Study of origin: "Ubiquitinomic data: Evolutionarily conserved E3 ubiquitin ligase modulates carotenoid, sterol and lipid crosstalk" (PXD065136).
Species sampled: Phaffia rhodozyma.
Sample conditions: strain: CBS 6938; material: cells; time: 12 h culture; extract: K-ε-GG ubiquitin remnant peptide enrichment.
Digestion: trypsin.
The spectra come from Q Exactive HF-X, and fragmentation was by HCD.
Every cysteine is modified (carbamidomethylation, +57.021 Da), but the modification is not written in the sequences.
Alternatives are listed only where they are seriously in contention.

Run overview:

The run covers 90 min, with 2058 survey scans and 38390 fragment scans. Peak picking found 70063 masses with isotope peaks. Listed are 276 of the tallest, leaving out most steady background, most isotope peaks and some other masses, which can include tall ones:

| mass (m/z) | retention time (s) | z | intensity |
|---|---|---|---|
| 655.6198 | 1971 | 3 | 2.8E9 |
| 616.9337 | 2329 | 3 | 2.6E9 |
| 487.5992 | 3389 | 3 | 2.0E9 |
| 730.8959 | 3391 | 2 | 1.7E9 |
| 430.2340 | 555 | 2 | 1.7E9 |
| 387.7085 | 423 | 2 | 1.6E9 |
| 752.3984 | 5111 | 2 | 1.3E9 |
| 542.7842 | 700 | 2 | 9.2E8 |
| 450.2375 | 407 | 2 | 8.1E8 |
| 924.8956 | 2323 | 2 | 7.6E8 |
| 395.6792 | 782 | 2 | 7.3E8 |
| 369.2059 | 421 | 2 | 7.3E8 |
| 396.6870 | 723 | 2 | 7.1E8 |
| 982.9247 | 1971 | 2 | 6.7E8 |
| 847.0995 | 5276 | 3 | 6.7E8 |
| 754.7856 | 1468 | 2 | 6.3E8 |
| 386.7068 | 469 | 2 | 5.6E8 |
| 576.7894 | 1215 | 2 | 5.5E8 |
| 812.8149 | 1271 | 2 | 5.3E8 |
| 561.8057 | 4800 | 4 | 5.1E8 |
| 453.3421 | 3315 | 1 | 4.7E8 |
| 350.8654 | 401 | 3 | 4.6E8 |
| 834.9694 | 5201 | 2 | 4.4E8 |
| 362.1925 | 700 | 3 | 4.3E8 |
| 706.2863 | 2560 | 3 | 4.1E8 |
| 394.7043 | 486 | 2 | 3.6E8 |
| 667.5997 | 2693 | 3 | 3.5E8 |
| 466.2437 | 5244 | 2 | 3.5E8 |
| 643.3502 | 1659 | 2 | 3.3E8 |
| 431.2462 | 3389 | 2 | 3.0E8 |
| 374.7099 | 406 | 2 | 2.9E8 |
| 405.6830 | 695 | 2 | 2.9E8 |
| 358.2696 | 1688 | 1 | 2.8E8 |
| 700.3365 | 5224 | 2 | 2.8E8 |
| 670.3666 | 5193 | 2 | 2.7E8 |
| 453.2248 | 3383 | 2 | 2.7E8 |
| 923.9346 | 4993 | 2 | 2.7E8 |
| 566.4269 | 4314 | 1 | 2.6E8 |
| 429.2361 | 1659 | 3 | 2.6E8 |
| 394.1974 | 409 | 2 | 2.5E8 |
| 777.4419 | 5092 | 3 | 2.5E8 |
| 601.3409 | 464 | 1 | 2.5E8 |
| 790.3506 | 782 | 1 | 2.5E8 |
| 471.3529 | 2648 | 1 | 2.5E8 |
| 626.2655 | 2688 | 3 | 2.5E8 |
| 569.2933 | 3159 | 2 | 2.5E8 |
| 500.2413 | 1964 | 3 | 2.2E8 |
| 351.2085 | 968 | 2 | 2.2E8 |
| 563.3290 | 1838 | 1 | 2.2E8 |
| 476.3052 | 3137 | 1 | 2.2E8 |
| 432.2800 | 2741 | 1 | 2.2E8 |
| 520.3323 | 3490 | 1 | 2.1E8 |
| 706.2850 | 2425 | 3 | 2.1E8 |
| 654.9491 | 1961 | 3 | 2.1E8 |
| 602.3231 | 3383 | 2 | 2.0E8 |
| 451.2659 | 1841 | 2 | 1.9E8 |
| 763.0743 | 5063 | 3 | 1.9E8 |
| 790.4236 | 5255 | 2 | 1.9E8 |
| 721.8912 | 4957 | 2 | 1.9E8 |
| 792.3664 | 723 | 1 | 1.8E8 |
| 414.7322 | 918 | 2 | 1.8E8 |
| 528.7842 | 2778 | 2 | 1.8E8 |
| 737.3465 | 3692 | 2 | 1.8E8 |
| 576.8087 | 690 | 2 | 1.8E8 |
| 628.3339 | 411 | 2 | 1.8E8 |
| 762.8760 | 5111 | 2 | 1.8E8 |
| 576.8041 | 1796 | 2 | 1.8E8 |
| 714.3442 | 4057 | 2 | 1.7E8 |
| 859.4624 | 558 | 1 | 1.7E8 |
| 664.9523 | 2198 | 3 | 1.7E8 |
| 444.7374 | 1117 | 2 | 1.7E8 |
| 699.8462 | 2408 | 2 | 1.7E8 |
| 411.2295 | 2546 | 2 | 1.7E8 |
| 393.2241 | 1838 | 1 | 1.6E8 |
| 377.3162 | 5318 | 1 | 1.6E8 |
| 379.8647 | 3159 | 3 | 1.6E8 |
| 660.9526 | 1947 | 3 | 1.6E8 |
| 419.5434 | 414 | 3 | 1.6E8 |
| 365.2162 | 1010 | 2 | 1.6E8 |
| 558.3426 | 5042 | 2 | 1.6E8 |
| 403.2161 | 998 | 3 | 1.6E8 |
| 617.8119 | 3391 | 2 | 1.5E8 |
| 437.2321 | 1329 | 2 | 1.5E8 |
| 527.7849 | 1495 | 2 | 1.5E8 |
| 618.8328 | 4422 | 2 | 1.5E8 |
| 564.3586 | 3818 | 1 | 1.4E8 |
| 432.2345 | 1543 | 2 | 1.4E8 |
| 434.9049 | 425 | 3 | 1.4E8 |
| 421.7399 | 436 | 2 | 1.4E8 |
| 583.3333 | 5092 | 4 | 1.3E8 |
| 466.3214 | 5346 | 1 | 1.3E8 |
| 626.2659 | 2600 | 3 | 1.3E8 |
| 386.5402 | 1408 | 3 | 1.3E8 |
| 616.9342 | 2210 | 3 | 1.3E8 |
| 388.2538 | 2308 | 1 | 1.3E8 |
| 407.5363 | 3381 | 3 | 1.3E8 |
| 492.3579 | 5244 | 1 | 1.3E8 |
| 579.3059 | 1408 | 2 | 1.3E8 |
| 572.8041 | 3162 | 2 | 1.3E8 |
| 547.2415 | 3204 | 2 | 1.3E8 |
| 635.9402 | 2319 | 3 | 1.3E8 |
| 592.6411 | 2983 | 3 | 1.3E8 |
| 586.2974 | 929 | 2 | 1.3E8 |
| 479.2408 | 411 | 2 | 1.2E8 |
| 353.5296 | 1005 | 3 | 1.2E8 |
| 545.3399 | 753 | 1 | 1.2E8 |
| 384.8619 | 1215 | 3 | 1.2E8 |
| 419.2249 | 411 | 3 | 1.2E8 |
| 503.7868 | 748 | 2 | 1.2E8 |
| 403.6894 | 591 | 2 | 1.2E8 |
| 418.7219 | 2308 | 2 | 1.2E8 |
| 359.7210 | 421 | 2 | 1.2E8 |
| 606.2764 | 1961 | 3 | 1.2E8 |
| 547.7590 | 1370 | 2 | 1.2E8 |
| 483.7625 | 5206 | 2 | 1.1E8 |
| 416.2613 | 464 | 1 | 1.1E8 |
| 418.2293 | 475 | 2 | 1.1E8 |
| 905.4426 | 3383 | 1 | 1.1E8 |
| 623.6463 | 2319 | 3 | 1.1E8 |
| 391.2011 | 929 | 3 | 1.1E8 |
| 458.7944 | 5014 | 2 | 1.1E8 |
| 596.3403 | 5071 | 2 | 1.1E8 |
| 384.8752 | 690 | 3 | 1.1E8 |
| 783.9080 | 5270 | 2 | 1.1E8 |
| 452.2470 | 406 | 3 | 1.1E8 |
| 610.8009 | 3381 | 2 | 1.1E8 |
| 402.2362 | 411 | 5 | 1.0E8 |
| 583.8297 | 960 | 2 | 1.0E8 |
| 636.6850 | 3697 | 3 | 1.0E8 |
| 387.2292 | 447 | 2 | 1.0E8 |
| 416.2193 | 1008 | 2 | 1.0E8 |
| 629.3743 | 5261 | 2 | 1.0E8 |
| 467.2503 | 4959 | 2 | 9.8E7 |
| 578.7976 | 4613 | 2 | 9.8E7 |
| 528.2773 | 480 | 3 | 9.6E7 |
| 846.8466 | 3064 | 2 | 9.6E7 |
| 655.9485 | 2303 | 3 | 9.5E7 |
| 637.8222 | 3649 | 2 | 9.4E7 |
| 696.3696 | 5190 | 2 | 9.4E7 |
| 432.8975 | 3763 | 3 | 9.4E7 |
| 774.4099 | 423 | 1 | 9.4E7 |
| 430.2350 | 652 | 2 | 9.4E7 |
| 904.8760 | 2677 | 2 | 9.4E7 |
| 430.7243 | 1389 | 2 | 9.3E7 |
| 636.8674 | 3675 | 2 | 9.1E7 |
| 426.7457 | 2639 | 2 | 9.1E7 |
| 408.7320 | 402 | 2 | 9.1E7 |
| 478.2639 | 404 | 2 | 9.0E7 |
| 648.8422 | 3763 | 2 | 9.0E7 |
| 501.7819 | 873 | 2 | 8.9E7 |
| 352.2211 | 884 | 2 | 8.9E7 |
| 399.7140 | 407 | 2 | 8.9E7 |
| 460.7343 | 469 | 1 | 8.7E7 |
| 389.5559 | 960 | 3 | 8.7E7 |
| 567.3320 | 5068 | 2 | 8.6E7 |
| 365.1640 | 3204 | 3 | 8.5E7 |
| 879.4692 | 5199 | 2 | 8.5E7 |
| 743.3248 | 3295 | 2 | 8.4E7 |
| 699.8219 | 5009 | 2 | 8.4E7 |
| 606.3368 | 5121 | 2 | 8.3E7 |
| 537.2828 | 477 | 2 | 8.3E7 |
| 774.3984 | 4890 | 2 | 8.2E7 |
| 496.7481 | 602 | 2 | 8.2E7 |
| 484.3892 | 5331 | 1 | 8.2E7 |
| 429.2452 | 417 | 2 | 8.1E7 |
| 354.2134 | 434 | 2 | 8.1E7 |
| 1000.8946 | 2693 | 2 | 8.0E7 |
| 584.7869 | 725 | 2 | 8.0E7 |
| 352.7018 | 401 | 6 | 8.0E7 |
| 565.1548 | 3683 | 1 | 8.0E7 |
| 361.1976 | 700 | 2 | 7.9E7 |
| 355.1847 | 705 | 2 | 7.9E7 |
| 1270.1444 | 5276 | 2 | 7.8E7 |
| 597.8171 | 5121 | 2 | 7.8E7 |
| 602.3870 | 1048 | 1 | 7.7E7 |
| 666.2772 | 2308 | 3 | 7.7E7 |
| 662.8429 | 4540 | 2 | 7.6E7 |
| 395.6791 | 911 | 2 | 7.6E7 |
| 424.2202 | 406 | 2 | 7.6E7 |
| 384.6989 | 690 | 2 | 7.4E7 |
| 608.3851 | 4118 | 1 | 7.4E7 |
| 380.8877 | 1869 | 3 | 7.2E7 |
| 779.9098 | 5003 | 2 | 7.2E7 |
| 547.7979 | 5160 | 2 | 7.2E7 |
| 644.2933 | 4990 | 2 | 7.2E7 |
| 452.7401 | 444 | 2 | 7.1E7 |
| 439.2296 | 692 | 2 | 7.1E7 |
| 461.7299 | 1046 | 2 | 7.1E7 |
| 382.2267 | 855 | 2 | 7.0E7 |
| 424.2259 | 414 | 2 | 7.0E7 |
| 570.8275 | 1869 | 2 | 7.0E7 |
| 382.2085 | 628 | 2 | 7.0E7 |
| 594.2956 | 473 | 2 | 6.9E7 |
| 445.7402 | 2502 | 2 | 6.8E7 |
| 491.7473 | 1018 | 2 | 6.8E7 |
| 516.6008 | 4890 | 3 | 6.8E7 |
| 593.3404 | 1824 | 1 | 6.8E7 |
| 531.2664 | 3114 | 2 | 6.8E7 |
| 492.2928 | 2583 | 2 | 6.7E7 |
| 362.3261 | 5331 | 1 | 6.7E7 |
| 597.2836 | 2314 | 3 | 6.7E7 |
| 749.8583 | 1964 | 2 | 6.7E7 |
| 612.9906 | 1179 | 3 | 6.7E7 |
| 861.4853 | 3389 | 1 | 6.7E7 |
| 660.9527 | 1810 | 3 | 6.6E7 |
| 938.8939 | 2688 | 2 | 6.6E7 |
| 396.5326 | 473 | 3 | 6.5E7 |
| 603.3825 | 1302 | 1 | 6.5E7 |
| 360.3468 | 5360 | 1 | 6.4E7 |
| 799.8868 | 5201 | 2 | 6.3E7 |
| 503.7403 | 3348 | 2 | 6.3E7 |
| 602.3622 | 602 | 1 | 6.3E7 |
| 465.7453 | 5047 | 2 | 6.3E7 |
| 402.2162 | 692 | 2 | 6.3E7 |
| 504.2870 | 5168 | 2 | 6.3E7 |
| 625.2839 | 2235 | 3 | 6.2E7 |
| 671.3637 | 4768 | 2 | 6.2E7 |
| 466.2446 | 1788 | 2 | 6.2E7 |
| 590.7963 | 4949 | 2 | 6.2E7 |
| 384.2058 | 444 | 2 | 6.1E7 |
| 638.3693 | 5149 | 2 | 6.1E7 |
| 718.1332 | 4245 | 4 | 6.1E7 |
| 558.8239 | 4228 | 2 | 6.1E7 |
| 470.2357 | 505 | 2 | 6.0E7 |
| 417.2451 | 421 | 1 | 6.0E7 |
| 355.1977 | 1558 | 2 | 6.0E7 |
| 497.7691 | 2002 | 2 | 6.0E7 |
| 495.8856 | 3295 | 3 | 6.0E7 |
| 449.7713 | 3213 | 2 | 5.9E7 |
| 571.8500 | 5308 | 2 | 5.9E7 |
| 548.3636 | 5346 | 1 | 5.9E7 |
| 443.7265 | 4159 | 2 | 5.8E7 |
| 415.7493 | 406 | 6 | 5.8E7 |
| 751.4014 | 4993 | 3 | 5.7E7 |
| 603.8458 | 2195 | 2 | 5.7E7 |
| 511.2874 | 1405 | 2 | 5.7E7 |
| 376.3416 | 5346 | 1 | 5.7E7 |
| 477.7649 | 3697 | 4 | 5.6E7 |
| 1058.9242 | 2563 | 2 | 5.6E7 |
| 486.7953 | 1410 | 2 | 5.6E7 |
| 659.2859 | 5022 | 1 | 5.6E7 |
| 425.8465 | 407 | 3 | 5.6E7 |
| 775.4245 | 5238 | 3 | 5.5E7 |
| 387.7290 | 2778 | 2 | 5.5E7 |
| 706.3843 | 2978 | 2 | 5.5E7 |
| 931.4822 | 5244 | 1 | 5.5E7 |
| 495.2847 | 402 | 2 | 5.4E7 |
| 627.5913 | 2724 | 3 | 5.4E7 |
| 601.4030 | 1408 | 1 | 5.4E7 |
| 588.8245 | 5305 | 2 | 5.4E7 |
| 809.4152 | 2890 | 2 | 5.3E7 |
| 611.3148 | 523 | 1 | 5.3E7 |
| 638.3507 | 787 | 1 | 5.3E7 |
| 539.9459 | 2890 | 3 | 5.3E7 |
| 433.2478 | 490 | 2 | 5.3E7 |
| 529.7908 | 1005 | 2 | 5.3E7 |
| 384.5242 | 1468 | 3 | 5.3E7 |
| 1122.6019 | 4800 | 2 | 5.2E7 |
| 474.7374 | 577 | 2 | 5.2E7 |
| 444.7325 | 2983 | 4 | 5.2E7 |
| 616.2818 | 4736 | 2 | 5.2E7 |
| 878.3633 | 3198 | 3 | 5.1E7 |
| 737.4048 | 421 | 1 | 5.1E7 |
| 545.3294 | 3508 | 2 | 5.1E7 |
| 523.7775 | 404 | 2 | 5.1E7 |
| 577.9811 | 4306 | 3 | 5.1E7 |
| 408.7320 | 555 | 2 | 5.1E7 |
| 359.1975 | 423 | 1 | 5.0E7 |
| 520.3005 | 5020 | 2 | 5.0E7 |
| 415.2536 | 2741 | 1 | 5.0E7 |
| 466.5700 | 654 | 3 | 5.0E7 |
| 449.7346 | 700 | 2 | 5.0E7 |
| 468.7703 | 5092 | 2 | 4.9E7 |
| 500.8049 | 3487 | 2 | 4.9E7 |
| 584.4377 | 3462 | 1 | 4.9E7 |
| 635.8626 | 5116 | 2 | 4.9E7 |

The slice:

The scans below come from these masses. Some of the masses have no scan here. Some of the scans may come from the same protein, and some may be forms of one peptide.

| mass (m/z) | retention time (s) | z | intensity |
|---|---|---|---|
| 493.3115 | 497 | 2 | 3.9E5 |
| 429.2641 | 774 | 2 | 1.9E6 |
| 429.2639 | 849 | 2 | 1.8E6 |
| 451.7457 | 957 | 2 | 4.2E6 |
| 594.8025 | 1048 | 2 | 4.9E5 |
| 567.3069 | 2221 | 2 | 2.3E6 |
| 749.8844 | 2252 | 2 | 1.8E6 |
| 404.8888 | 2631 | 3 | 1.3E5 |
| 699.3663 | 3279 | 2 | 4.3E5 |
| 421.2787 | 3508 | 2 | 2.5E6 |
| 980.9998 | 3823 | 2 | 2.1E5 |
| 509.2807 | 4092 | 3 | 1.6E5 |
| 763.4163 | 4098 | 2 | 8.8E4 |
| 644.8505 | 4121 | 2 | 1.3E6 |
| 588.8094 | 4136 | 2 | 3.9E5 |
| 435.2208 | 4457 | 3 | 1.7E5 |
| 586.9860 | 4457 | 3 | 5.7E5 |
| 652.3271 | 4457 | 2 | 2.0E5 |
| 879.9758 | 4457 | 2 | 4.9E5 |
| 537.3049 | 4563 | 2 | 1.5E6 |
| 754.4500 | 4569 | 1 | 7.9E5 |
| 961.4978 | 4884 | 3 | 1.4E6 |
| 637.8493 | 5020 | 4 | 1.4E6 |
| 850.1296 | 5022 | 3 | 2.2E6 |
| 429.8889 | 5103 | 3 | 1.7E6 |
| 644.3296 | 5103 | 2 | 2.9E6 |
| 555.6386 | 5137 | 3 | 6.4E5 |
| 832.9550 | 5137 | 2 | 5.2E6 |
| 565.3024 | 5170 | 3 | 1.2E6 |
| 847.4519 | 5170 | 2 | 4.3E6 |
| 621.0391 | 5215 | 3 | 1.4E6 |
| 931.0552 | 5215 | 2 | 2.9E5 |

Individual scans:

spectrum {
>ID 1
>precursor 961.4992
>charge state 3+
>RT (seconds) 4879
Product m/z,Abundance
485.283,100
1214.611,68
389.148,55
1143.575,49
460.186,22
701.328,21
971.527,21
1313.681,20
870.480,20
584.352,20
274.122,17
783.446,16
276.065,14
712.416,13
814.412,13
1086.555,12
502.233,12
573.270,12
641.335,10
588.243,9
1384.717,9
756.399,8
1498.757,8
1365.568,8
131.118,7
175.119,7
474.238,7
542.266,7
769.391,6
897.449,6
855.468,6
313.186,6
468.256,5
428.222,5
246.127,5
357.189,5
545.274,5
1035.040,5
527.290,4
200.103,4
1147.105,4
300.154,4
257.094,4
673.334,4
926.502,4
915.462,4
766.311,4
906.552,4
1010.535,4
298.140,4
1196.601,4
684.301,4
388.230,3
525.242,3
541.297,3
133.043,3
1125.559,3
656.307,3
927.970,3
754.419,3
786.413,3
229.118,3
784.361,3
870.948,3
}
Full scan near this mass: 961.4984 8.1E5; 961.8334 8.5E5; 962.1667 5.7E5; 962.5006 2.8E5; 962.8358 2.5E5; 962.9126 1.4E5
Annotated peaks: 133.043 Imm-C(cam), 175.119 y1, 200.103 AQ internal, 229.118 DL internal, 246.127 a2, 274.122 b2, 276.065 CD internal, 300.154 DLA internal, 313.186 LAQ internal, 357.189 NK[GG] internal, 388.230 y4, 389.148 b3, 428.222 K[GG]NA internal, 460.186 CDLA internal, 468.256 y5-NH3, 474.238 a4, 485.283 y5, 502.233 b4, 527.290 K[GG]NAV internal, 542.266 NK[GG]NA internal, 545.274 a5, 573.270 b5, 584.352 y6, 673.334 a6, 684.301 b6-NH3, 701.328 b6, 712.416 y7, 783.446 y8, 786.413 a7, 814.412 b7, 870.480 y9, 870.948 y17^2, 897.449 b8-H2O, 915.462 b8, 927.970 y18^2, 971.527 y10, 1010.535 b9-H2O, 1035.040 y20^2, 1086.555 y11, 1125.559 b10-NH3, 1143.575 y12, 1147.105 y22-NH3^2, 1196.601 y13-H2O, 1214.611 y13, 1313.681 y14, 1384.717 b11, 1498.757 b12
Hits:
  ICDLAQITINK[GG]NAVAGDTSAQVPGGVR	almost certain, 99%
Protein: Serine hydroxymethyltransferase (A0A0F7SJC7, Phaffia rhodozyma)

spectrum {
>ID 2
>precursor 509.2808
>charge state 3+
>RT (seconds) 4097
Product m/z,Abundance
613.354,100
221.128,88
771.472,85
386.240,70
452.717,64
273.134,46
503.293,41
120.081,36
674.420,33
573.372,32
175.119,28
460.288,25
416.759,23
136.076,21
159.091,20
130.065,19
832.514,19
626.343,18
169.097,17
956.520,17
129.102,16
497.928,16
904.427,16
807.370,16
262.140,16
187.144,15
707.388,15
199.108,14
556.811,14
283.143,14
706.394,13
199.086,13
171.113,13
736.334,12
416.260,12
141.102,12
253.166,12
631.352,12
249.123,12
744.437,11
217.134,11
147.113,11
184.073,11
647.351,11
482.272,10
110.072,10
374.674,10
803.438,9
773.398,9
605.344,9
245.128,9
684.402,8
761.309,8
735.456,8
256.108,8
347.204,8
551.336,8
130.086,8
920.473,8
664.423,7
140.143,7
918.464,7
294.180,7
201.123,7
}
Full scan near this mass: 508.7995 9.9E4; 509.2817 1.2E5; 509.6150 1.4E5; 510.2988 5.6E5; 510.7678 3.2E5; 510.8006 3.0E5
Annotated peaks: 159.091 Imm-W, 175.119 y1, 273.134 a2, 416.260 y3, 482.272 IRPD internal, 503.293 y4, 556.811 y9^2, 613.354 y10^2, 631.352 y5, 706.394 y11^2, 744.437 y6, 956.520 y8
Hits:
  NWIRPDLQSQLR	almost certain, 99%
Protein: tRNA-dihydrouridine(47) synthase [NAD(P)(+)] (A0A0F7SRD3, Phaffia rhodozyma)

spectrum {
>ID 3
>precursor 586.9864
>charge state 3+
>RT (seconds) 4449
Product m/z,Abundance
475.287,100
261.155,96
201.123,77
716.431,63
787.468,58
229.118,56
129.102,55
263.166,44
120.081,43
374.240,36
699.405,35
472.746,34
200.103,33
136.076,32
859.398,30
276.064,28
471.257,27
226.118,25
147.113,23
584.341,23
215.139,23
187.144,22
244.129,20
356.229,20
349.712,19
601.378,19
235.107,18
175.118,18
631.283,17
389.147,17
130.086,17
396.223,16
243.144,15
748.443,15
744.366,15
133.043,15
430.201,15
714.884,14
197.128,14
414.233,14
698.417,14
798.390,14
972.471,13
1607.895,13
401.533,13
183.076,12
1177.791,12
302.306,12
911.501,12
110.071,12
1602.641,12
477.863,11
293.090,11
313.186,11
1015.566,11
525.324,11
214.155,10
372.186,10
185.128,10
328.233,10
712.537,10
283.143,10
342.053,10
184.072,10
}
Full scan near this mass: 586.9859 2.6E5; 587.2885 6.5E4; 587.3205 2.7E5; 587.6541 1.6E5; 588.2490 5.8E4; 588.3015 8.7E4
Annotated peaks: 129.102 y1-H2O, 130.086 y1-NH3, 133.043 Imm-C(cam), 147.113 y1, 185.128 LA internal, 187.144 IT-CO internal, 197.128 IT-H2O internal, 200.103 AQ internal, 201.123 a2, 215.139 IT internal, 229.118 b2, 243.144 y2-H2O, 244.129 y2-NH3, 261.155 y2, 276.064 CD internal, 313.186 LAQ internal, 349.712 y6-H2O^2, 356.229 y3-H2O, 372.186 EK[GG] internal, 374.240 y3, 389.147 ICD internal, 414.233 AQIT internal, 430.201 b6^2, 471.257 b3, 475.287 y4, 584.341 b4, 631.283 K[GG]ICD internal, 698.417 y6-H2O, 699.405 y6-NH3, 716.431 y6, 744.366 b5, 787.468 y7, 859.398 b6, 972.471 b7, 1015.566 y9
Hits:
  VEK[GG]ICDLAQITINK	almost certain, 99%
Protein: Serine hydroxymethyltransferase (A0A0F7SJC7, Phaffia rhodozyma)

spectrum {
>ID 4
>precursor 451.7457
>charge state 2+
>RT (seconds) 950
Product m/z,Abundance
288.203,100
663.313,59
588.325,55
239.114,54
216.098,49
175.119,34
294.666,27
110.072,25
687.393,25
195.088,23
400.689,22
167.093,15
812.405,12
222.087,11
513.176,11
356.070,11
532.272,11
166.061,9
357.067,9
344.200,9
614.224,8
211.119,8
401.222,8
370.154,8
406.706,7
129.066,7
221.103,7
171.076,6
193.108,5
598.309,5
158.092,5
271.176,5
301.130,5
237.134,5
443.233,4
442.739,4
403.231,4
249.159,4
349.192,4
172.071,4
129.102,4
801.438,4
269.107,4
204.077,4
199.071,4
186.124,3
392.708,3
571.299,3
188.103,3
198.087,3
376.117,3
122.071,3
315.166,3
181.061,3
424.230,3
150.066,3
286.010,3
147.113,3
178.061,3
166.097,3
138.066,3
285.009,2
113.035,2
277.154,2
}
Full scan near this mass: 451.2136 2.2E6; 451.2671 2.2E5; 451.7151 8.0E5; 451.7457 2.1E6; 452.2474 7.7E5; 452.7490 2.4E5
Annotated peaks: 110.072 Imm-H, 158.092 y1-NH3, 175.119 y1, 188.103 a2, 198.087 b2-H2O, 199.071 b2-NH3, 216.098 b2, 237.134 VH internal, 249.159 YI-CO internal, 271.176 y2-NH3, 277.154 YI internal, 288.203 y2, 294.666 y4^2, 301.130 HY internal, 315.166 b3, 344.200 y5^2, 392.708 y6-NH3^2, 401.222 y6^2, 442.739 prec-H2O^2, 443.233 prec-NH3^2, 571.299 y4-NH3, 588.325 y4, 687.393 y5, 801.438 y6
Hits:
  TNVHYIR	almost certain, 98%
Protein: Myosin 5 (A0A0F7SR07, Phaffia rhodozyma)

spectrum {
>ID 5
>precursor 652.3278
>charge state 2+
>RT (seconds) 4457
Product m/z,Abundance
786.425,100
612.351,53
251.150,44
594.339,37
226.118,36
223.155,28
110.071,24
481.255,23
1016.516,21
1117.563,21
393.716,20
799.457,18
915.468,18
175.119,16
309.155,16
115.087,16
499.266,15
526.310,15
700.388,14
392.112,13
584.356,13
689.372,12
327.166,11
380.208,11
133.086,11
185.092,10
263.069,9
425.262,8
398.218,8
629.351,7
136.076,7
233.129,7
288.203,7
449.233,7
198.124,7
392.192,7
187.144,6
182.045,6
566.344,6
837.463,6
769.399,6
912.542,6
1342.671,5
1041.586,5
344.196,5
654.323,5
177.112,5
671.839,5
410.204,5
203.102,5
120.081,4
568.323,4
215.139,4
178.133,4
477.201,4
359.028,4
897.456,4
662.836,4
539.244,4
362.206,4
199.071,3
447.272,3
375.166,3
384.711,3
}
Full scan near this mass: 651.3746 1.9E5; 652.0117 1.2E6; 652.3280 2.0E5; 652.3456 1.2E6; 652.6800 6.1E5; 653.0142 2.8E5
Annotated peaks: 110.071 Imm-H, 120.081 Imm-F, 175.119 y1, 199.071 b2-CH4SO, 263.069 b2, 392.112 b3, 425.262 y3, 629.351 y5, 700.388 y6, 799.457 y7, 912.542 y8, 1041.586 y9
Hits:
  DM[Oxidation]EIVAGFLHR	almost certain, 98%
Protein: Serine hydroxymethyltransferase (A0A0F7SJC7, Phaffia rhodozyma)
Looks chimeric with: HLFTIPQTTEPYTHLR (3+, m/z 652.01): 251.150 b2, 288.203 y2, 398.218 b3, 499.266 b4, 526.310 y4, 612.351 b5, 689.372 y5, 786.425 y6, 837.463 b7, 915.468 y7, 1016.516 y8, 1117.563 y9, 1342.671 y11

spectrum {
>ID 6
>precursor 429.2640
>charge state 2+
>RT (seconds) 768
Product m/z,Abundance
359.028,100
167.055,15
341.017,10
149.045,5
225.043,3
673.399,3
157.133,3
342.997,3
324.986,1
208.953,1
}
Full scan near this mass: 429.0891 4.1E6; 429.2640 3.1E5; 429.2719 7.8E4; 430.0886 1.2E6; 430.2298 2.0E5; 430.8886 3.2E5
Annotated peaks: 157.133 a2, 673.399 y5
Hits:
  AIEQLRK	about even, 60%
  another sequence or form	about even, 40%
Protein: Serine hydroxymethyltransferase (A0A0F7SJC7, Phaffia rhodozyma), if the peptide is right

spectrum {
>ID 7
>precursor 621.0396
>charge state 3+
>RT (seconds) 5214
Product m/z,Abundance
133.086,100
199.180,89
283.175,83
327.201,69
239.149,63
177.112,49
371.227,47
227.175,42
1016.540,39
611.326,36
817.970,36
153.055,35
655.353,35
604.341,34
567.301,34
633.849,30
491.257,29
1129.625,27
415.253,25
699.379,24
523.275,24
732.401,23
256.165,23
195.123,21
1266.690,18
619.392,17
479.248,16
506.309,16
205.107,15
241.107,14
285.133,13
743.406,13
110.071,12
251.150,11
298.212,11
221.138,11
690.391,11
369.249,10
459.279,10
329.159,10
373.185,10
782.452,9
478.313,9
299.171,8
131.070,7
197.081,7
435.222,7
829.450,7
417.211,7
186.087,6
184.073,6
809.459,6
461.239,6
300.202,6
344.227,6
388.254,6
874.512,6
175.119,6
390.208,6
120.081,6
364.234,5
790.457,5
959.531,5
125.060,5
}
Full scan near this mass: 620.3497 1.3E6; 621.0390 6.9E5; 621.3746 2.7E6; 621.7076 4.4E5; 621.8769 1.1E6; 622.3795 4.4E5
Annotated peaks: 110.071 Imm-H, 175.119 y1, 199.180 a2, 227.175 b2, 256.165 LAA internal, 298.212 b3, 364.234 LLH internal, 369.249 b4, 373.185 y3-NH3, 390.208 y3, 491.257 y4, 604.341 y5, 633.849 y11^2, 690.391 y12^2, 732.401 y6, 782.452 y14^2, 809.459 y15-NH3^2, 817.970 y15^2, 874.512 y16^2, 959.531 y8, 1016.540 y9, 1129.625 y10, 1266.690 y11
Hits:
  LLAALLHLGNIQITQSR	almost certain, 99%
Protein: Myosin 5 (A0A0F7SR07, Phaffia rhodozyma)

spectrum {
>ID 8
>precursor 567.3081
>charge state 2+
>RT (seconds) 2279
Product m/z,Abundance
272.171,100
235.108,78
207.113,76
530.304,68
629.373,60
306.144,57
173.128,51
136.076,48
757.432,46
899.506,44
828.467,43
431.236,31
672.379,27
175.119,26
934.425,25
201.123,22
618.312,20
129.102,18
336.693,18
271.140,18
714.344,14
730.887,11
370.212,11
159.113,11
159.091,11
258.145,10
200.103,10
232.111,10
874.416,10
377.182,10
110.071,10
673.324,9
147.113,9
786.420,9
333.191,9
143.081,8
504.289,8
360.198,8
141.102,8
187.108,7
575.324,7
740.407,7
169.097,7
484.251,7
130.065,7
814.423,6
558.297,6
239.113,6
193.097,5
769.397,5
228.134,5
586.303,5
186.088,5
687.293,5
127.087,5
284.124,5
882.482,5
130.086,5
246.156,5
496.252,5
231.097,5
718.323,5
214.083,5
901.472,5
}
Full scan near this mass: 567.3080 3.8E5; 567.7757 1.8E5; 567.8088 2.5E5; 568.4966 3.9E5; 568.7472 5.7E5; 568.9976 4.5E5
Annotated peaks: 136.076 Imm-Y, 143.081 AA internal, 175.119 y1, 186.088 AN internal, 200.103 AQ internal, 207.113 a2, 228.134 QV internal, 235.108 b2, 246.156 y2, 271.140 AAQ internal, 306.144 b3, 360.198 y3, 377.182 b4, 431.236 y4, 530.304 y5, 558.297 prec-H2O^2, 586.303 b6-H2O, 629.373 y6, 740.407 y7-NH3, 757.432 y7, 828.467 y8, 882.482 y9-NH3, 899.506 y9
Hits:
  AYAAQVVANAR	almost certain, 99%
Protein: Serine hydroxymethyltransferase (A0A0F7SJC7, Phaffia rhodozyma)
Looks chimeric with: SLGYTEPDPR (2+, m/z 567.78): 201.123 b2, 258.145 b3, 272.171 y2, 484.251 y4, 714.344 y6, 934.425 y8

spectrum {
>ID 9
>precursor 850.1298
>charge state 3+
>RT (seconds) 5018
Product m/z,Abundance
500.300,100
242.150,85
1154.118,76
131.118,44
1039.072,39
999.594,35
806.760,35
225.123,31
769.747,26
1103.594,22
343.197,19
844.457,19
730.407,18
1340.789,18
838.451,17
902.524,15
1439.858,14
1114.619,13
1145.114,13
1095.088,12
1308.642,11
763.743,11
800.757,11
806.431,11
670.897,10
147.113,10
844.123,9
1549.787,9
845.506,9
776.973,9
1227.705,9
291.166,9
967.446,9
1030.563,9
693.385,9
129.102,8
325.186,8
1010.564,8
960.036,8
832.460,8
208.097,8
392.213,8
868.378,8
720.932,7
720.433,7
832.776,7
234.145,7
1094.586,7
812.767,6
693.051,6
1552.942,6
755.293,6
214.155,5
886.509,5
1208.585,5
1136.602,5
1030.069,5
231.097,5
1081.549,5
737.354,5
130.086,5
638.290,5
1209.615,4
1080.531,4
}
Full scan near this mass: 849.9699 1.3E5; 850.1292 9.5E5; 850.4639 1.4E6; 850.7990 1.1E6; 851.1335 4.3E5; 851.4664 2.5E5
Annotated peaks: 129.102 y1-H2O, 130.086 y1-NH3, 147.113 y1, 214.155 a2, 225.123 b2-NH3, 231.097 TE internal, 234.145 y2, 242.150 b2, 291.166 y3, 325.186 b3-H2O, 343.197 b3, 392.213 y4, 500.300 y10^2, 670.897 y13^2, 720.433 y14^2, 720.932 y14^2 isotope, 730.407 y8, 769.747 y22^3, 776.973 y15^2, 844.123 prec-H2O^3, 844.457 prec-NH3^3, 845.506 y16^2, 886.509 y9, 902.524 y17^2, 960.036 y18^2, 999.594 y10, 1010.564 y19^2, 1030.069 y20-H2O^2, 1030.563 y20-NH3^2, 1039.072 y20^2, 1094.586 y21-H2O^2, 1095.088 y21-NH3^2, 1103.594 y21^2, 1114.619 y11, 1145.114 y22-H2O^2, 1154.118 y22^2, 1208.585 b11, 1227.705 y12, 1340.789 y13, 1439.858 y14, 1549.787 b14, 1552.942 y15
Hits:
  LQTEGTDNHLVLLDLRPAGLTGSK	almost certain, 99%
Protein: Serine hydroxymethyltransferase (A0A0F7SJC7, Phaffia rhodozyma)

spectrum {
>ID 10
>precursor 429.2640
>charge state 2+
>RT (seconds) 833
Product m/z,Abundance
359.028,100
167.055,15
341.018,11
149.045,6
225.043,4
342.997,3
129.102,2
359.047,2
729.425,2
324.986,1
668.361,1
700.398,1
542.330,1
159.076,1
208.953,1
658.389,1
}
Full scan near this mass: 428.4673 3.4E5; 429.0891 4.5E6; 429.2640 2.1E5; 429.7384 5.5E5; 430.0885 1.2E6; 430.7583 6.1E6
Annotated peaks: 658.389 y5, 729.425 y6
Hits:
  KAIEQLR	more likely than not, 75%
  another sequence or form	less likely, 25%
Protein: Serine hydroxymethyltransferase (A0A0F7SJC7, Phaffia rhodozyma), if the peptide is right

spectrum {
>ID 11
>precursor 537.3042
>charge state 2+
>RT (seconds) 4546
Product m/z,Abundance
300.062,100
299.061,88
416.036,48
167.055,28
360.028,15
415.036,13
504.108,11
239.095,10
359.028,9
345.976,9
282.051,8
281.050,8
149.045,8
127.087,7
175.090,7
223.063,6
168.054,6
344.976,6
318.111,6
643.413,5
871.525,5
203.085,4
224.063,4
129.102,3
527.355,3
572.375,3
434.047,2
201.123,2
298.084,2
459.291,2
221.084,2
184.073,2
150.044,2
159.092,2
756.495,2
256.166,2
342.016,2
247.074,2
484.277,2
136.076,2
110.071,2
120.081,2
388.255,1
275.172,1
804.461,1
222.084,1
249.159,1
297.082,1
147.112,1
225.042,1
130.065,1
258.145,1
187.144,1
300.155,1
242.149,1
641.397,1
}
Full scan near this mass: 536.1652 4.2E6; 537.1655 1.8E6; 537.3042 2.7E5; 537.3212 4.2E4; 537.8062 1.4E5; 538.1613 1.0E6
Annotated peaks: 129.102 y1-H2O, 147.112 y1, 175.090 a2, 203.085 b2, 258.145 y2-NH3, 275.172 y2, 318.111 b3, 388.255 y3, 459.291 y4, 572.375 y5, 643.413 y6, 756.495 y7, 871.525 y8
Hits:
  AMDIALALQK	highly likely, 90%
Protein: Serine hydroxymethyltransferase (A0A0F7SJC7, Phaffia rhodozyma)

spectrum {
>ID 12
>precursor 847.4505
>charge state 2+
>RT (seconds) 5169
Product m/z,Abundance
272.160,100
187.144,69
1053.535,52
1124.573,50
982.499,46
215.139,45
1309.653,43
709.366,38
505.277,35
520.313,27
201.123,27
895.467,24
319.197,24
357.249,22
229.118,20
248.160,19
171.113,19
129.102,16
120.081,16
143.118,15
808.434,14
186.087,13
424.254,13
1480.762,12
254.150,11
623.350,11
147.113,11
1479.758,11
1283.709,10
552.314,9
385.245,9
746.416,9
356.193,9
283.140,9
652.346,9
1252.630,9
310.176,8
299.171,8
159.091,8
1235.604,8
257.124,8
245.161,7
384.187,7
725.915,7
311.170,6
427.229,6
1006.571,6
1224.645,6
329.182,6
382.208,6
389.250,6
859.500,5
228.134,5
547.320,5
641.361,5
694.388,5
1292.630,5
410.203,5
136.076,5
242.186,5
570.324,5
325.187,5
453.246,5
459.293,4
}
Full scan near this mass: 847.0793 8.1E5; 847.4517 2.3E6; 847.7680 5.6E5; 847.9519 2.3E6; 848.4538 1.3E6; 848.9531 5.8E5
Annotated peaks: 120.081 Imm-F, 129.102 y1-H2O, 143.118 LG-CO internal, 147.113 y1, 159.091 Imm-W, 171.113 LG internal, 186.087 GQ internal, 187.144 a2, 215.139 b2, 228.134 GLG internal, 248.160 y2, 254.150 b3-H2O, 257.124 GQA internal, 272.160 b3, 299.171 LGQ internal, 319.197 y3, 356.193 GLGQ internal, 357.249 a4, 385.245 b4, 424.254 b5-H2O, 505.277 y4, 552.314 b6-H2O, 570.324 b6, 623.350 b7-H2O, 641.361 b7, 652.346 y5, 694.388 b8-H2O, 709.366 y6, 808.434 y7, 895.467 y8, 982.499 y9, 1053.535 y10, 1124.573 y11, 1235.604 y12-NH3, 1252.630 y12, 1292.630 y13-NH3, 1309.653 y13, 1479.758 y15, 1480.762 y15 isotope
Hits:
  TLGLGQAASSVGFWATK	almost certain, 99%
Protein: Very-long-chain (3R)-3-hydroxyacyl-CoA dehydratase (A0A0F7SND3, Phaffia rhodozyma)

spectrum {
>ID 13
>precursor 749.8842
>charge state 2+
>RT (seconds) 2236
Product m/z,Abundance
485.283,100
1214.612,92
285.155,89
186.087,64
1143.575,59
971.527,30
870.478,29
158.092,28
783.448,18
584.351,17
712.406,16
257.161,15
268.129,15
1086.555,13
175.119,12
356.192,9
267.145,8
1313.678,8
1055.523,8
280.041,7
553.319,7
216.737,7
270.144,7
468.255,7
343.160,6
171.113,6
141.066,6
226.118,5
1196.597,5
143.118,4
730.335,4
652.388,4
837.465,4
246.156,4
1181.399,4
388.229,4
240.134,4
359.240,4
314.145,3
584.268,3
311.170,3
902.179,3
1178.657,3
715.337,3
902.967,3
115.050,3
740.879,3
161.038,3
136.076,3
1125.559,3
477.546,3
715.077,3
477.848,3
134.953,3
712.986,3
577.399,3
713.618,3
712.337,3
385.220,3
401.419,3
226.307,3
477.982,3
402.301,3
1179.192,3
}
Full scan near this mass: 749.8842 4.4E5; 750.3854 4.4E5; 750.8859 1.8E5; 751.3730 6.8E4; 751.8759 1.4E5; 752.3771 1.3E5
Relative to scan 1, this peptide measures about 1383.72 Da lighter. Recurring here: scan 1's y7, y8, y9, y10, y11, y12, y13 and y14.
Annotated peaks: 115.050 GG internal, 143.118 AV-CO internal, 158.092 a2, 171.113 AV internal, 175.119 y1, 186.087 b2, 257.161 a3, 267.145 b3-H2O, 268.129 b3-NH3, 285.155 b3, 311.170 VPGG internal, 343.160 VAGD internal, 356.192 b4, 388.229 y4, 468.255 y5-NH3, 485.283 y5, 584.351 y6, 712.406 y7, 740.879 prec-H2O^2, 783.448 y8, 870.478 y9, 971.527 y10, 1086.555 y11, 1125.559 y12-H2O, 1143.575 y12, 1196.597 y13-H2O, 1214.612 y13, 1313.678 y14
Hits:
  NAVAGDTSAQVPGGVR	almost certain, 99%
Protein: Serine hydroxymethyltransferase (A0A0F7SJC7, Phaffia rhodozyma)

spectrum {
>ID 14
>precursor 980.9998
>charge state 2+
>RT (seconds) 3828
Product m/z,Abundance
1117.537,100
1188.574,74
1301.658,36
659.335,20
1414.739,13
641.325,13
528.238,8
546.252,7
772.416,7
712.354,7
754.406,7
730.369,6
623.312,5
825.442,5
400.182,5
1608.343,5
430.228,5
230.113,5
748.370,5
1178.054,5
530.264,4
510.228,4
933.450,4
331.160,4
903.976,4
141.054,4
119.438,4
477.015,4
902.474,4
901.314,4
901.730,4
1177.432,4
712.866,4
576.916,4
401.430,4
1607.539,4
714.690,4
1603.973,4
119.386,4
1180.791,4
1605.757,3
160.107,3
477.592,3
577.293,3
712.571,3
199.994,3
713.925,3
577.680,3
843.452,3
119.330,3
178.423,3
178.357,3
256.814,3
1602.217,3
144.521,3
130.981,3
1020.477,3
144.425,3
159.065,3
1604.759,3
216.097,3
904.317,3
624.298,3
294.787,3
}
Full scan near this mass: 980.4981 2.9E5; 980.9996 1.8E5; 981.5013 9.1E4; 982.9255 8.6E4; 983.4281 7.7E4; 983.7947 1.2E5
Annotated peaks: none
Hits: not identified

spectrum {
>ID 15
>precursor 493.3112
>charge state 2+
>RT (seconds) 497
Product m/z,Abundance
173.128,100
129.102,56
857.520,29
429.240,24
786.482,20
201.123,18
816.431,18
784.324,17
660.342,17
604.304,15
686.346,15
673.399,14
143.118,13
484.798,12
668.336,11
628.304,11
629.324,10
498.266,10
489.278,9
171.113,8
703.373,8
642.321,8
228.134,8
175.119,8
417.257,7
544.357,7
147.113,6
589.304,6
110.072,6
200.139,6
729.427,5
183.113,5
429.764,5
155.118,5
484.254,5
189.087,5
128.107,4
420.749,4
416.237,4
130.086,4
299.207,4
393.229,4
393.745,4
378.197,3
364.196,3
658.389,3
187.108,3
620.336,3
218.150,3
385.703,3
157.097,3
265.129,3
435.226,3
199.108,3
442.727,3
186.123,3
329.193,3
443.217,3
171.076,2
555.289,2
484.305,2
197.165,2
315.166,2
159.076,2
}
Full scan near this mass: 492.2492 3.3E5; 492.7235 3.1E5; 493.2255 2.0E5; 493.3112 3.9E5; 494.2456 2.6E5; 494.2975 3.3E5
Annotated peaks: 129.102 y1-H2O, 130.086 y1-NH3, 147.113 y1, 183.113 b2-NH3, 200.139 b2, 393.745 y6^2, 420.749 y7-NH3^2, 484.305 prec-H2O^2, 484.798 prec-NH3^2, 544.357 y4, 673.399 y5, 786.482 y6, 857.520 y7
Hits:
  KAIEQLRK	almost certain, 99%
Protein: Serine hydroxymethyltransferase (A0A0F7SJC7, Phaffia rhodozyma)

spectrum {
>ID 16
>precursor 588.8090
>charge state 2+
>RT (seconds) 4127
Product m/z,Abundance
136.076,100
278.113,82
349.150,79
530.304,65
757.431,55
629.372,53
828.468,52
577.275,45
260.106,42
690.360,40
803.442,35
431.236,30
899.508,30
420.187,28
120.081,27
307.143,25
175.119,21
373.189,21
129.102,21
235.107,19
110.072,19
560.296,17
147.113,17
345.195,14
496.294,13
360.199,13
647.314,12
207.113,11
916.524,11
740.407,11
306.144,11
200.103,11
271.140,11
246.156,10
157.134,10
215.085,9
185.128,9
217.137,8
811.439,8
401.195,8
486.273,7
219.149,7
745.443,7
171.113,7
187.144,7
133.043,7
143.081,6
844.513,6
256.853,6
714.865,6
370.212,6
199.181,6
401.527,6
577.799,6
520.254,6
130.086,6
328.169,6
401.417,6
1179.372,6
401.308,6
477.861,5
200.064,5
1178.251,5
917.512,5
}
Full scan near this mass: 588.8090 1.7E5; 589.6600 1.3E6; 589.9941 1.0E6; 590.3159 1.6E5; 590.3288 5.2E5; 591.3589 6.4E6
Against scan 8, this peptide measures about 43.00 Da heavier. The peaks in common include that scan's y2, y3, y4, y5, y6, y7, y8 and y9. Shifted by that mass: that scan's b2 to 278.113, b3 to 349.150, b4 to 420.187.
Annotated peaks: 136.076 Imm-Y, 143.081 AA internal, 171.113 VA internal, 175.119 y1, 200.103 AQ internal, 207.113 YA-CO internal, 235.107 YA internal, 246.156 y2, 271.140 AAQ internal, 278.113 b2, 306.144 YAA internal, 349.150 b3, 360.199 y3, 420.187 b4, 431.236 y4, 530.304 y5, 629.372 y6, 647.314 b6, 740.407 y7-NH3, 757.431 y7, 811.439 y8-NH3, 828.468 y8, 899.508 y9
Hits:
  [Carbamyl]-AYAAQVVANAR	highly likely, 85%
  another sequence or form	less likely, 15%
Protein: Serine hydroxymethyltransferase (A0A0F7SJC7, Phaffia rhodozyma)

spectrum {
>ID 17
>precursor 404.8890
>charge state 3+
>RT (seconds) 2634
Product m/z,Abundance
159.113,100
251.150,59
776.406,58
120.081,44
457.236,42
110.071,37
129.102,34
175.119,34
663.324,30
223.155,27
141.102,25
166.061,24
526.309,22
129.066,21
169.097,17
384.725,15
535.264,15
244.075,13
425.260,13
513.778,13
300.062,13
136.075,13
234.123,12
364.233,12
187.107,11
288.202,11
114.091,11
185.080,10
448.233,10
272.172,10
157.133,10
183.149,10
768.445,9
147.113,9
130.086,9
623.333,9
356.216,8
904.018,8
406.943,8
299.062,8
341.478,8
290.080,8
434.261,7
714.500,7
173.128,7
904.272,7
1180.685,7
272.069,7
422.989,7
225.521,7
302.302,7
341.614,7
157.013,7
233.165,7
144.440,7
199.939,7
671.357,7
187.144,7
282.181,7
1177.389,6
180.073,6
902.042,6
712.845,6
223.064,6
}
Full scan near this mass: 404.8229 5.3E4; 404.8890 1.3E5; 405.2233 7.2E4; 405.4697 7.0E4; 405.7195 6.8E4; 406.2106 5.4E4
Annotated peaks: 110.071 Imm-H, 159.113 a2, 169.097 b2-H2O, 175.119 y1, 187.107 b2, 282.181 b3-H2O, 288.202 y2, 364.233 IHL internal, 448.233 y3, 457.236 y7^2, 513.778 y8^2, 535.264 y4, 663.324 y5, 776.406 y6
Hits:
  SVIHLQSCIR	almost certain, 99%
Protein: Myosin 5 (A0A0F7SR07, Phaffia rhodozyma)

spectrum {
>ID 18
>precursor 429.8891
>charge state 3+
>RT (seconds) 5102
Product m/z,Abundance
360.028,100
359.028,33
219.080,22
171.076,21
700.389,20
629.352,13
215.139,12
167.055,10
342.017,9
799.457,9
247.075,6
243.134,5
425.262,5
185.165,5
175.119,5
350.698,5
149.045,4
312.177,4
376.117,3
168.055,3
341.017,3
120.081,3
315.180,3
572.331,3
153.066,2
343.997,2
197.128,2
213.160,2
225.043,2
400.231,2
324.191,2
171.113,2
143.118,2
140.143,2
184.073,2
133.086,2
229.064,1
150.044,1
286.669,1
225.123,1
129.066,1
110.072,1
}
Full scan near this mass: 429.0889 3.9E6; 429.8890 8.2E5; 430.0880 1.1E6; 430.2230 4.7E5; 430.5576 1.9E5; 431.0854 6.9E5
Compared with scan 5, this peptide measures about 16.00 Da lighter. Recurring here: that scan's y1, y3, y5, y6 and y7. Shifted by that mass: that scan's b2 to 247.075, b3 to 376.117.
Annotated peaks: 110.072 Imm-H, 120.081 Imm-F, 175.119 y1, 219.080 a2, 229.064 b2-H2O, 247.075 b2, 286.669 y4^2, 312.177 y2, 315.180 y5^2, 350.698 y6^2, 376.117 b3, 400.231 y7^2, 425.262 y3, 572.331 y4, 629.352 y5, 700.389 y6, 799.457 y7
Hits:
  DMEIVAGFLHR	almost certain, 99%
Protein: Serine hydroxymethyltransferase (A0A0F7SJC7, Phaffia rhodozyma)

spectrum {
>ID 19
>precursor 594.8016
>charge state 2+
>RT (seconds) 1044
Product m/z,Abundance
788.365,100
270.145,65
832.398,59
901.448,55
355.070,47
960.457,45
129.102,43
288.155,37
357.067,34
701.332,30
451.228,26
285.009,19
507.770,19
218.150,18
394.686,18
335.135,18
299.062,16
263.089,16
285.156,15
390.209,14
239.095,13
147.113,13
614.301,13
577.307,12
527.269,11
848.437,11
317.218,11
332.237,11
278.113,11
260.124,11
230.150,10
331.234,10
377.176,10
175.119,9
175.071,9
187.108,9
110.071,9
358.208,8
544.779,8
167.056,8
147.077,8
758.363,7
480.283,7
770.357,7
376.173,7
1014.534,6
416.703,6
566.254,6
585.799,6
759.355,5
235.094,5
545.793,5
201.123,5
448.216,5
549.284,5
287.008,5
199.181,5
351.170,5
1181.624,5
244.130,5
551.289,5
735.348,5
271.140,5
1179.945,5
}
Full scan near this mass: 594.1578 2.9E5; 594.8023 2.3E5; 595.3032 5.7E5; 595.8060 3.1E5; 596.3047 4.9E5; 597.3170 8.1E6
Annotated peaks: 110.071 Imm-H, 147.077 a2, 175.071 b2, 175.119 y1, 201.123 SI internal, 270.145 b3-H2O, 288.155 b3, 351.170 y7^2, 390.209 y4, 394.686 y8^2, 451.228 y9^2, 507.770 y10^2, 527.269 y5, 551.289 y11^2, 585.799 prec-H2O^2, 614.301 y6, 701.332 y7, 770.357 y8-H2O, 788.365 y8, 901.448 y9, 1014.534 y10
Hits:
  SSILSSSHSAGR	almost certain, 99%
Protein: Myosin 5 (A0A0F7SR07, Phaffia rhodozyma)
Looks chimeric with: TKGAPGEGMVSR (2+, m/z 595.30): 230.150 b2, 358.208 b4, 549.284 y5, 735.348 y7, 832.398 y8, 960.457 y10

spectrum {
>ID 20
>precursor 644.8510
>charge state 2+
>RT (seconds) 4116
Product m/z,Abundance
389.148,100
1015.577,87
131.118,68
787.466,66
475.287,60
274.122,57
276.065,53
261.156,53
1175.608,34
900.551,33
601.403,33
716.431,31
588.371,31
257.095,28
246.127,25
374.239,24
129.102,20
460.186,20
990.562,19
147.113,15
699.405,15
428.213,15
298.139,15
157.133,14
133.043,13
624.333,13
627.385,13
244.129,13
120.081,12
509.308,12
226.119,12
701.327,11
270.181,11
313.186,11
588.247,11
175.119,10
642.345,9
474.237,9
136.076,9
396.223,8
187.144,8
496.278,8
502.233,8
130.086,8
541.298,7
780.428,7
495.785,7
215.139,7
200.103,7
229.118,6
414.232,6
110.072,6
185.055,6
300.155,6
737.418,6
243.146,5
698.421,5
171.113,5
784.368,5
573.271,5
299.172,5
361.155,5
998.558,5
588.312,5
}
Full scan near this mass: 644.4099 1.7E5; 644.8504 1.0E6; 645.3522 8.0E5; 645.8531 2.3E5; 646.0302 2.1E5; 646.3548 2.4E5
Relative to scan 3, the neutral mass is about 470.25 Da lighter. Shared peaks include scan 3's y1, y2, y3, y4, y6, y7 and y9. Moved by the same mass: scan 3's b5 to 274.122 (b2 here), b6 to 389.148 (b3 here), b7 to 502.233 (b4 here).
Annotated peaks: 129.102 y1-H2O, 130.086 y1-NH3, 133.043 Imm-C(cam), 147.113 y1, 187.144 IT-CO internal, 200.103 AQ internal, 215.139 IT internal, 229.118 DL internal, 243.146 y2-H2O, 244.129 y2-NH3, 246.127 a2, 261.156 y2, 274.122 b2, 276.065 CD internal, 300.155 DLA internal, 313.186 LAQ internal, 361.155 a3, 374.239 y3, 389.148 b3, 414.232 AQIT internal, 428.213 DLAQ internal, 460.186 CDLA internal, 474.237 a4, 475.287 y4, 502.233 b4, 573.271 b5, 588.312 y10^2, 588.371 y5, 698.421 y6-H2O, 699.405 y6-NH3, 701.327 b6, 716.431 y6, 787.466 y7, 900.551 y8, 998.558 y9-NH3, 1015.577 y9, 1175.608 y10
Hits:
  ICDLAQITINK	almost certain, 99%
Protein: Serine hydroxymethyltransferase (A0A0F7SJC7, Phaffia rhodozyma)
Looks chimeric with: LGQPLASQSFIK (2+, m/z 644.87): 171.113 b2, 299.172 b3, 396.223 b4, 509.308 b5, 780.428 y7, 990.562 y9

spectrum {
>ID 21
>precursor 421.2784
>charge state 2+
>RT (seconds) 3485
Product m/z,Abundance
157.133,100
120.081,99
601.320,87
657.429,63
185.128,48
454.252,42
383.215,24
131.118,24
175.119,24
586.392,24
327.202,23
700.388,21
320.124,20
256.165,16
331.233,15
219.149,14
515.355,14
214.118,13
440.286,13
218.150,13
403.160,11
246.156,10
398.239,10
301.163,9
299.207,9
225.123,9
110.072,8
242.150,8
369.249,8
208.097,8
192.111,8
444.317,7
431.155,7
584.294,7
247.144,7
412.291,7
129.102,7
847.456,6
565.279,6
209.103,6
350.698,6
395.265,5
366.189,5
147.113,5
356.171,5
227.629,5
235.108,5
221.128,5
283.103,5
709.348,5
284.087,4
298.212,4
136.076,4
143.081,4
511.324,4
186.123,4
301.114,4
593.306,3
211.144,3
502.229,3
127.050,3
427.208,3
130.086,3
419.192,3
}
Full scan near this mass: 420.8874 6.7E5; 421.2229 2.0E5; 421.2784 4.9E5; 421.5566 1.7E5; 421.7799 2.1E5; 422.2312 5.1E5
Annotated peaks: 129.102 y1-H2O, 130.086 y1-NH3, 147.113 y1, 157.133 a2, 185.128 b2, 214.118 AAA internal, 218.150 y2, 256.165 b3, 298.212 ALL internal, 299.207 a4, 327.202 b4, 331.233 y3, 369.249 AALL internal, 398.239 b5, 444.317 y4, 511.324 b6, 515.355 y5, 586.392 y6, 657.429 y7
Hits:
  ALAAALLAK	almost certain, 99%
Protein: Serine hydroxymethyltransferase (A0A0F7SJC7, Phaffia rhodozyma)
Looks chimeric with: LQGDFVFAHAR (3+, m/z 420.89): 175.119 y1, 242.150 b2, 246.156 y2, 383.215 y3, 454.252 y4, 601.320 y5, 700.388 y6, 847.456 y7

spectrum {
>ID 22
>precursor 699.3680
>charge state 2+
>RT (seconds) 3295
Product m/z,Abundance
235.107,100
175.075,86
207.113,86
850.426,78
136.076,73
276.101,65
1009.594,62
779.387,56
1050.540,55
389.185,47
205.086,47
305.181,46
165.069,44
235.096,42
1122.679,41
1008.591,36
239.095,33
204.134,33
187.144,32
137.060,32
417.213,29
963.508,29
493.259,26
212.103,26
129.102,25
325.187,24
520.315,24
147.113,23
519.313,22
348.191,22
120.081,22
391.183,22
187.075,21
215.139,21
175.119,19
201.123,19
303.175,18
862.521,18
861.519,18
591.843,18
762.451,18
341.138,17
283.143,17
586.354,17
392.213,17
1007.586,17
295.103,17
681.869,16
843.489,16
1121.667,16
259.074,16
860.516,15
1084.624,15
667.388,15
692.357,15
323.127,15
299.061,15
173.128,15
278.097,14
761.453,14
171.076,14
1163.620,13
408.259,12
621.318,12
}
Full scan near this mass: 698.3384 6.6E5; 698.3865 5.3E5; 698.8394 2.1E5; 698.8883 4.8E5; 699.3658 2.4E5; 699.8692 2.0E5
Annotated peaks: 129.102 y1-H2O, 136.076 Imm-Y, 147.113 y1, 207.113 a2, 235.107 b2, 305.181 y3, 348.191 b3, 392.213 y4, 417.213 b4-H2O, 493.259 y5, 621.318 y6, 692.357 y7, 779.387 y8, 850.426 y9, 963.508 y10, 1050.540 y11, 1163.620 y12
Hits:
  AYLSLASAQTSASK	almost certain, 99%
Protein: Very-long-chain (3R)-3-hydroxyacyl-CoA dehydratase (A0A0F7SND3, Phaffia rhodozyma)

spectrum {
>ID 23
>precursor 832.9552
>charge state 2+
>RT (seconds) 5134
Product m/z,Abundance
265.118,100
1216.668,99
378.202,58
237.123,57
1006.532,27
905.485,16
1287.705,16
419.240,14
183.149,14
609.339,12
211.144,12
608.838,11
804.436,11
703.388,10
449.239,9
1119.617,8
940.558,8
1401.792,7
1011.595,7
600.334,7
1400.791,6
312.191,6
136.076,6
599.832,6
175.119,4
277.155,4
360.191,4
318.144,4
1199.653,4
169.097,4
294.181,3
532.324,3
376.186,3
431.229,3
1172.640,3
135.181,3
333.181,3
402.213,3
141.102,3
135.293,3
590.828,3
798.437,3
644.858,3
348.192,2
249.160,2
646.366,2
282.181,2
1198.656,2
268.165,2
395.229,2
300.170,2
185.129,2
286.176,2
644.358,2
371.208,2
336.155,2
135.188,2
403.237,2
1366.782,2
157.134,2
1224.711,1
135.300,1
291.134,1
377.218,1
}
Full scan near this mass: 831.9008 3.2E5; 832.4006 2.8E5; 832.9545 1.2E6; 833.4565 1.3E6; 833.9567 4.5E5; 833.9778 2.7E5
Annotated peaks: 136.076 Imm-Y, 141.102 AP-CO internal, 157.134 LA-CO internal, 169.097 AP internal, 175.119 y1, 183.149 PL-CO internal, 185.129 LA internal, 211.144 PL internal, 237.123 a2, 249.160 YL-CO internal, 265.118 b2, 277.155 YL internal, 282.181 LAP internal, 294.181 PLT-H2O internal, 312.191 PLT internal, 348.192 YLA internal, 360.191 b3-H2O, 378.202 b3, 402.213 y3-NH3, 419.240 y3, 431.229 b4-H2O, 449.239 b4, 532.324 y4, 599.832 y11-H2O^2, 600.334 y11-H2O^2 isotope, 608.838 y11^2, 609.339 y11^2 isotope, 644.358 y12^2, 644.858 y12^2 isotope, 646.366 y5, 703.388 y6, 804.436 y7, 905.485 y8, 1006.532 y9, 1119.617 y10, 1198.656 y11-H2O, 1216.668 y11, 1287.705 y12, 1400.791 y13, 1401.792 y13 isotope
Hits:
  TYLAPLTTTGNLPFR	almost certain, 99%
Protein: tRNA-dihydrouridine(47) synthase [NAD(P)(+)] (A0A0F7SRD3, Phaffia rhodozyma)

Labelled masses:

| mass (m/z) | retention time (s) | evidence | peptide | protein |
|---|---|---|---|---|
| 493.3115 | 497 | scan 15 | KAIEQLRK | Serine hydroxymethyltransferase (A0A0F7SJC7) |
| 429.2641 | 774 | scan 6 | AIEQLRK (uncertain) | Serine hydroxymethyltransferase (A0A0F7SJC7), if the peptide is right |
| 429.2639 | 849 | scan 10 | KAIEQLR (uncertain) | Serine hydroxymethyltransferase (A0A0F7SJC7), if the peptide is right |
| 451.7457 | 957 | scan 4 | TNVHYIR | Myosin 5 (A0A0F7SR07) |
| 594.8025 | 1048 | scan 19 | SSILSSSHSAGR | Myosin 5 (A0A0F7SR07) |
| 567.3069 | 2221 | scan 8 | AYAAQVVANAR | Serine hydroxymethyltransferase (A0A0F7SJC7) |
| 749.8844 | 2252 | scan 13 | NAVAGDTSAQVPGGVR | Serine hydroxymethyltransferase (A0A0F7SJC7) |
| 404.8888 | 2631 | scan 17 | SVIHLQSCIR | Myosin 5 (A0A0F7SR07) |
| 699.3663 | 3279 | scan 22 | AYLSLASAQTSASK | Very-long-chain (3R)-3-hydroxyacyl-CoA dehydratase (A0A0F7SND3) |
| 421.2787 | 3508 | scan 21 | ALAAALLAK | Serine hydroxymethyltransferase (A0A0F7SJC7) |
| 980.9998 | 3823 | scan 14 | unlabelled | - |
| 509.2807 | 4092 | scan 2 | NWIRPDLQSQLR | tRNA-dihydrouridine(47) synthase [NAD(P)(+)] (A0A0F7SRD3) |
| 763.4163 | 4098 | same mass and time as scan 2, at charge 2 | NWIRPDLQSQLR | tRNA-dihydrouridine(47) synthase [NAD(P)(+)] (A0A0F7SRD3) |
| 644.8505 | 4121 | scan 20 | ICDLAQITINK | Serine hydroxymethyltransferase (A0A0F7SJC7) |
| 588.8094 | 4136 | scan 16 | [Carbamyl]-AYAAQVVANAR | Serine hydroxymethyltransferase (A0A0F7SJC7) |
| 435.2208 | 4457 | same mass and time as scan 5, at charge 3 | DM[Oxidation]EIVAGFLHR | Serine hydroxymethyltransferase (A0A0F7SJC7) |
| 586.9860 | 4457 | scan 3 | VEK[GG]ICDLAQITINK | Serine hydroxymethyltransferase (A0A0F7SJC7) |
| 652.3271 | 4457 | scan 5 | DM[Oxidation]EIVAGFLHR | Serine hydroxymethyltransferase (A0A0F7SJC7) |
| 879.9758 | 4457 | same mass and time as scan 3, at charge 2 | VEK[GG]ICDLAQITINK | Serine hydroxymethyltransferase (A0A0F7SJC7) |
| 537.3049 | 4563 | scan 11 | AMDIALALQK | Serine hydroxymethyltransferase (A0A0F7SJC7) |
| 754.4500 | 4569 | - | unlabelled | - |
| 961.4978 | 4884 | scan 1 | ICDLAQITINK[GG]NAVAGDTSAQVPGGVR | Serine hydroxymethyltransferase (A0A0F7SJC7) |
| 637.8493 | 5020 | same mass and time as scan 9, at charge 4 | LQTEGTDNHLVLLDLRPAGLTGSK | Serine hydroxymethyltransferase (A0A0F7SJC7) |
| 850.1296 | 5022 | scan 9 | LQTEGTDNHLVLLDLRPAGLTGSK | Serine hydroxymethyltransferase (A0A0F7SJC7) |
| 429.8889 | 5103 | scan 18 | DMEIVAGFLHR | Serine hydroxymethyltransferase (A0A0F7SJC7) |
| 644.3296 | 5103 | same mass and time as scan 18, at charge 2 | DMEIVAGFLHR | Serine hydroxymethyltransferase (A0A0F7SJC7) |
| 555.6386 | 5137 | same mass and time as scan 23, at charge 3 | TYLAPLTTTGNLPFR | tRNA-dihydrouridine(47) synthase [NAD(P)(+)] (A0A0F7SRD3) |
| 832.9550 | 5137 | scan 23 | TYLAPLTTTGNLPFR | tRNA-dihydrouridine(47) synthase [NAD(P)(+)] (A0A0F7SRD3) |
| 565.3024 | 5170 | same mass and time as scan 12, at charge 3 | TLGLGQAASSVGFWATK | Very-long-chain (3R)-3-hydroxyacyl-CoA dehydratase (A0A0F7SND3) |
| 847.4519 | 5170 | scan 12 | TLGLGQAASSVGFWATK | Very-long-chain (3R)-3-hydroxyacyl-CoA dehydratase (A0A0F7SND3) |
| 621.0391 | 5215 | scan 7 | LLAALLHLGNIQITQSR | Myosin 5 (A0A0F7SR07) |
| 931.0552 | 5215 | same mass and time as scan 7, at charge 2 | LLAALLHLGNIQITQSR | Myosin 5 (A0A0F7SR07) |

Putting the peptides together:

- Scans 1, 3, 5, 8, 9, 11, 13, 15, 16, 18, 20 and 21: 10 peptides of Serine hydroxymethyltransferase (A0A0F7SJC7, Phaffia rhodozyma). These scans cover residues 340-359, 365-418, 433-453 and 476-483 of its 507 residues. Scans 6 and 10 may belong here too.
- Scans 2 and 23: 2 peptides of tRNA-dihydrouridine(47) synthase [NAD(P)(+)] (A0A0F7SRD3, Phaffia rhodozyma). These scans cover residues 235-246 and 331-345 of its 704 residues.
- Scans 4, 7, 17 and 19: 4 peptides of Myosin 5 (A0A0F7SR07, Phaffia rhodozyma). These scans cover residues 363-379, 663-674, 719-725 and 954-963 of its 1644 residues.
- Scans 12 and 22: 2 peptides of Very-long-chain (3R)-3-hydroxyacyl-CoA dehydratase (A0A0F7SND3, Phaffia rhodozyma). These scans cover residues 83-96 and 248-264 of its 316 residues.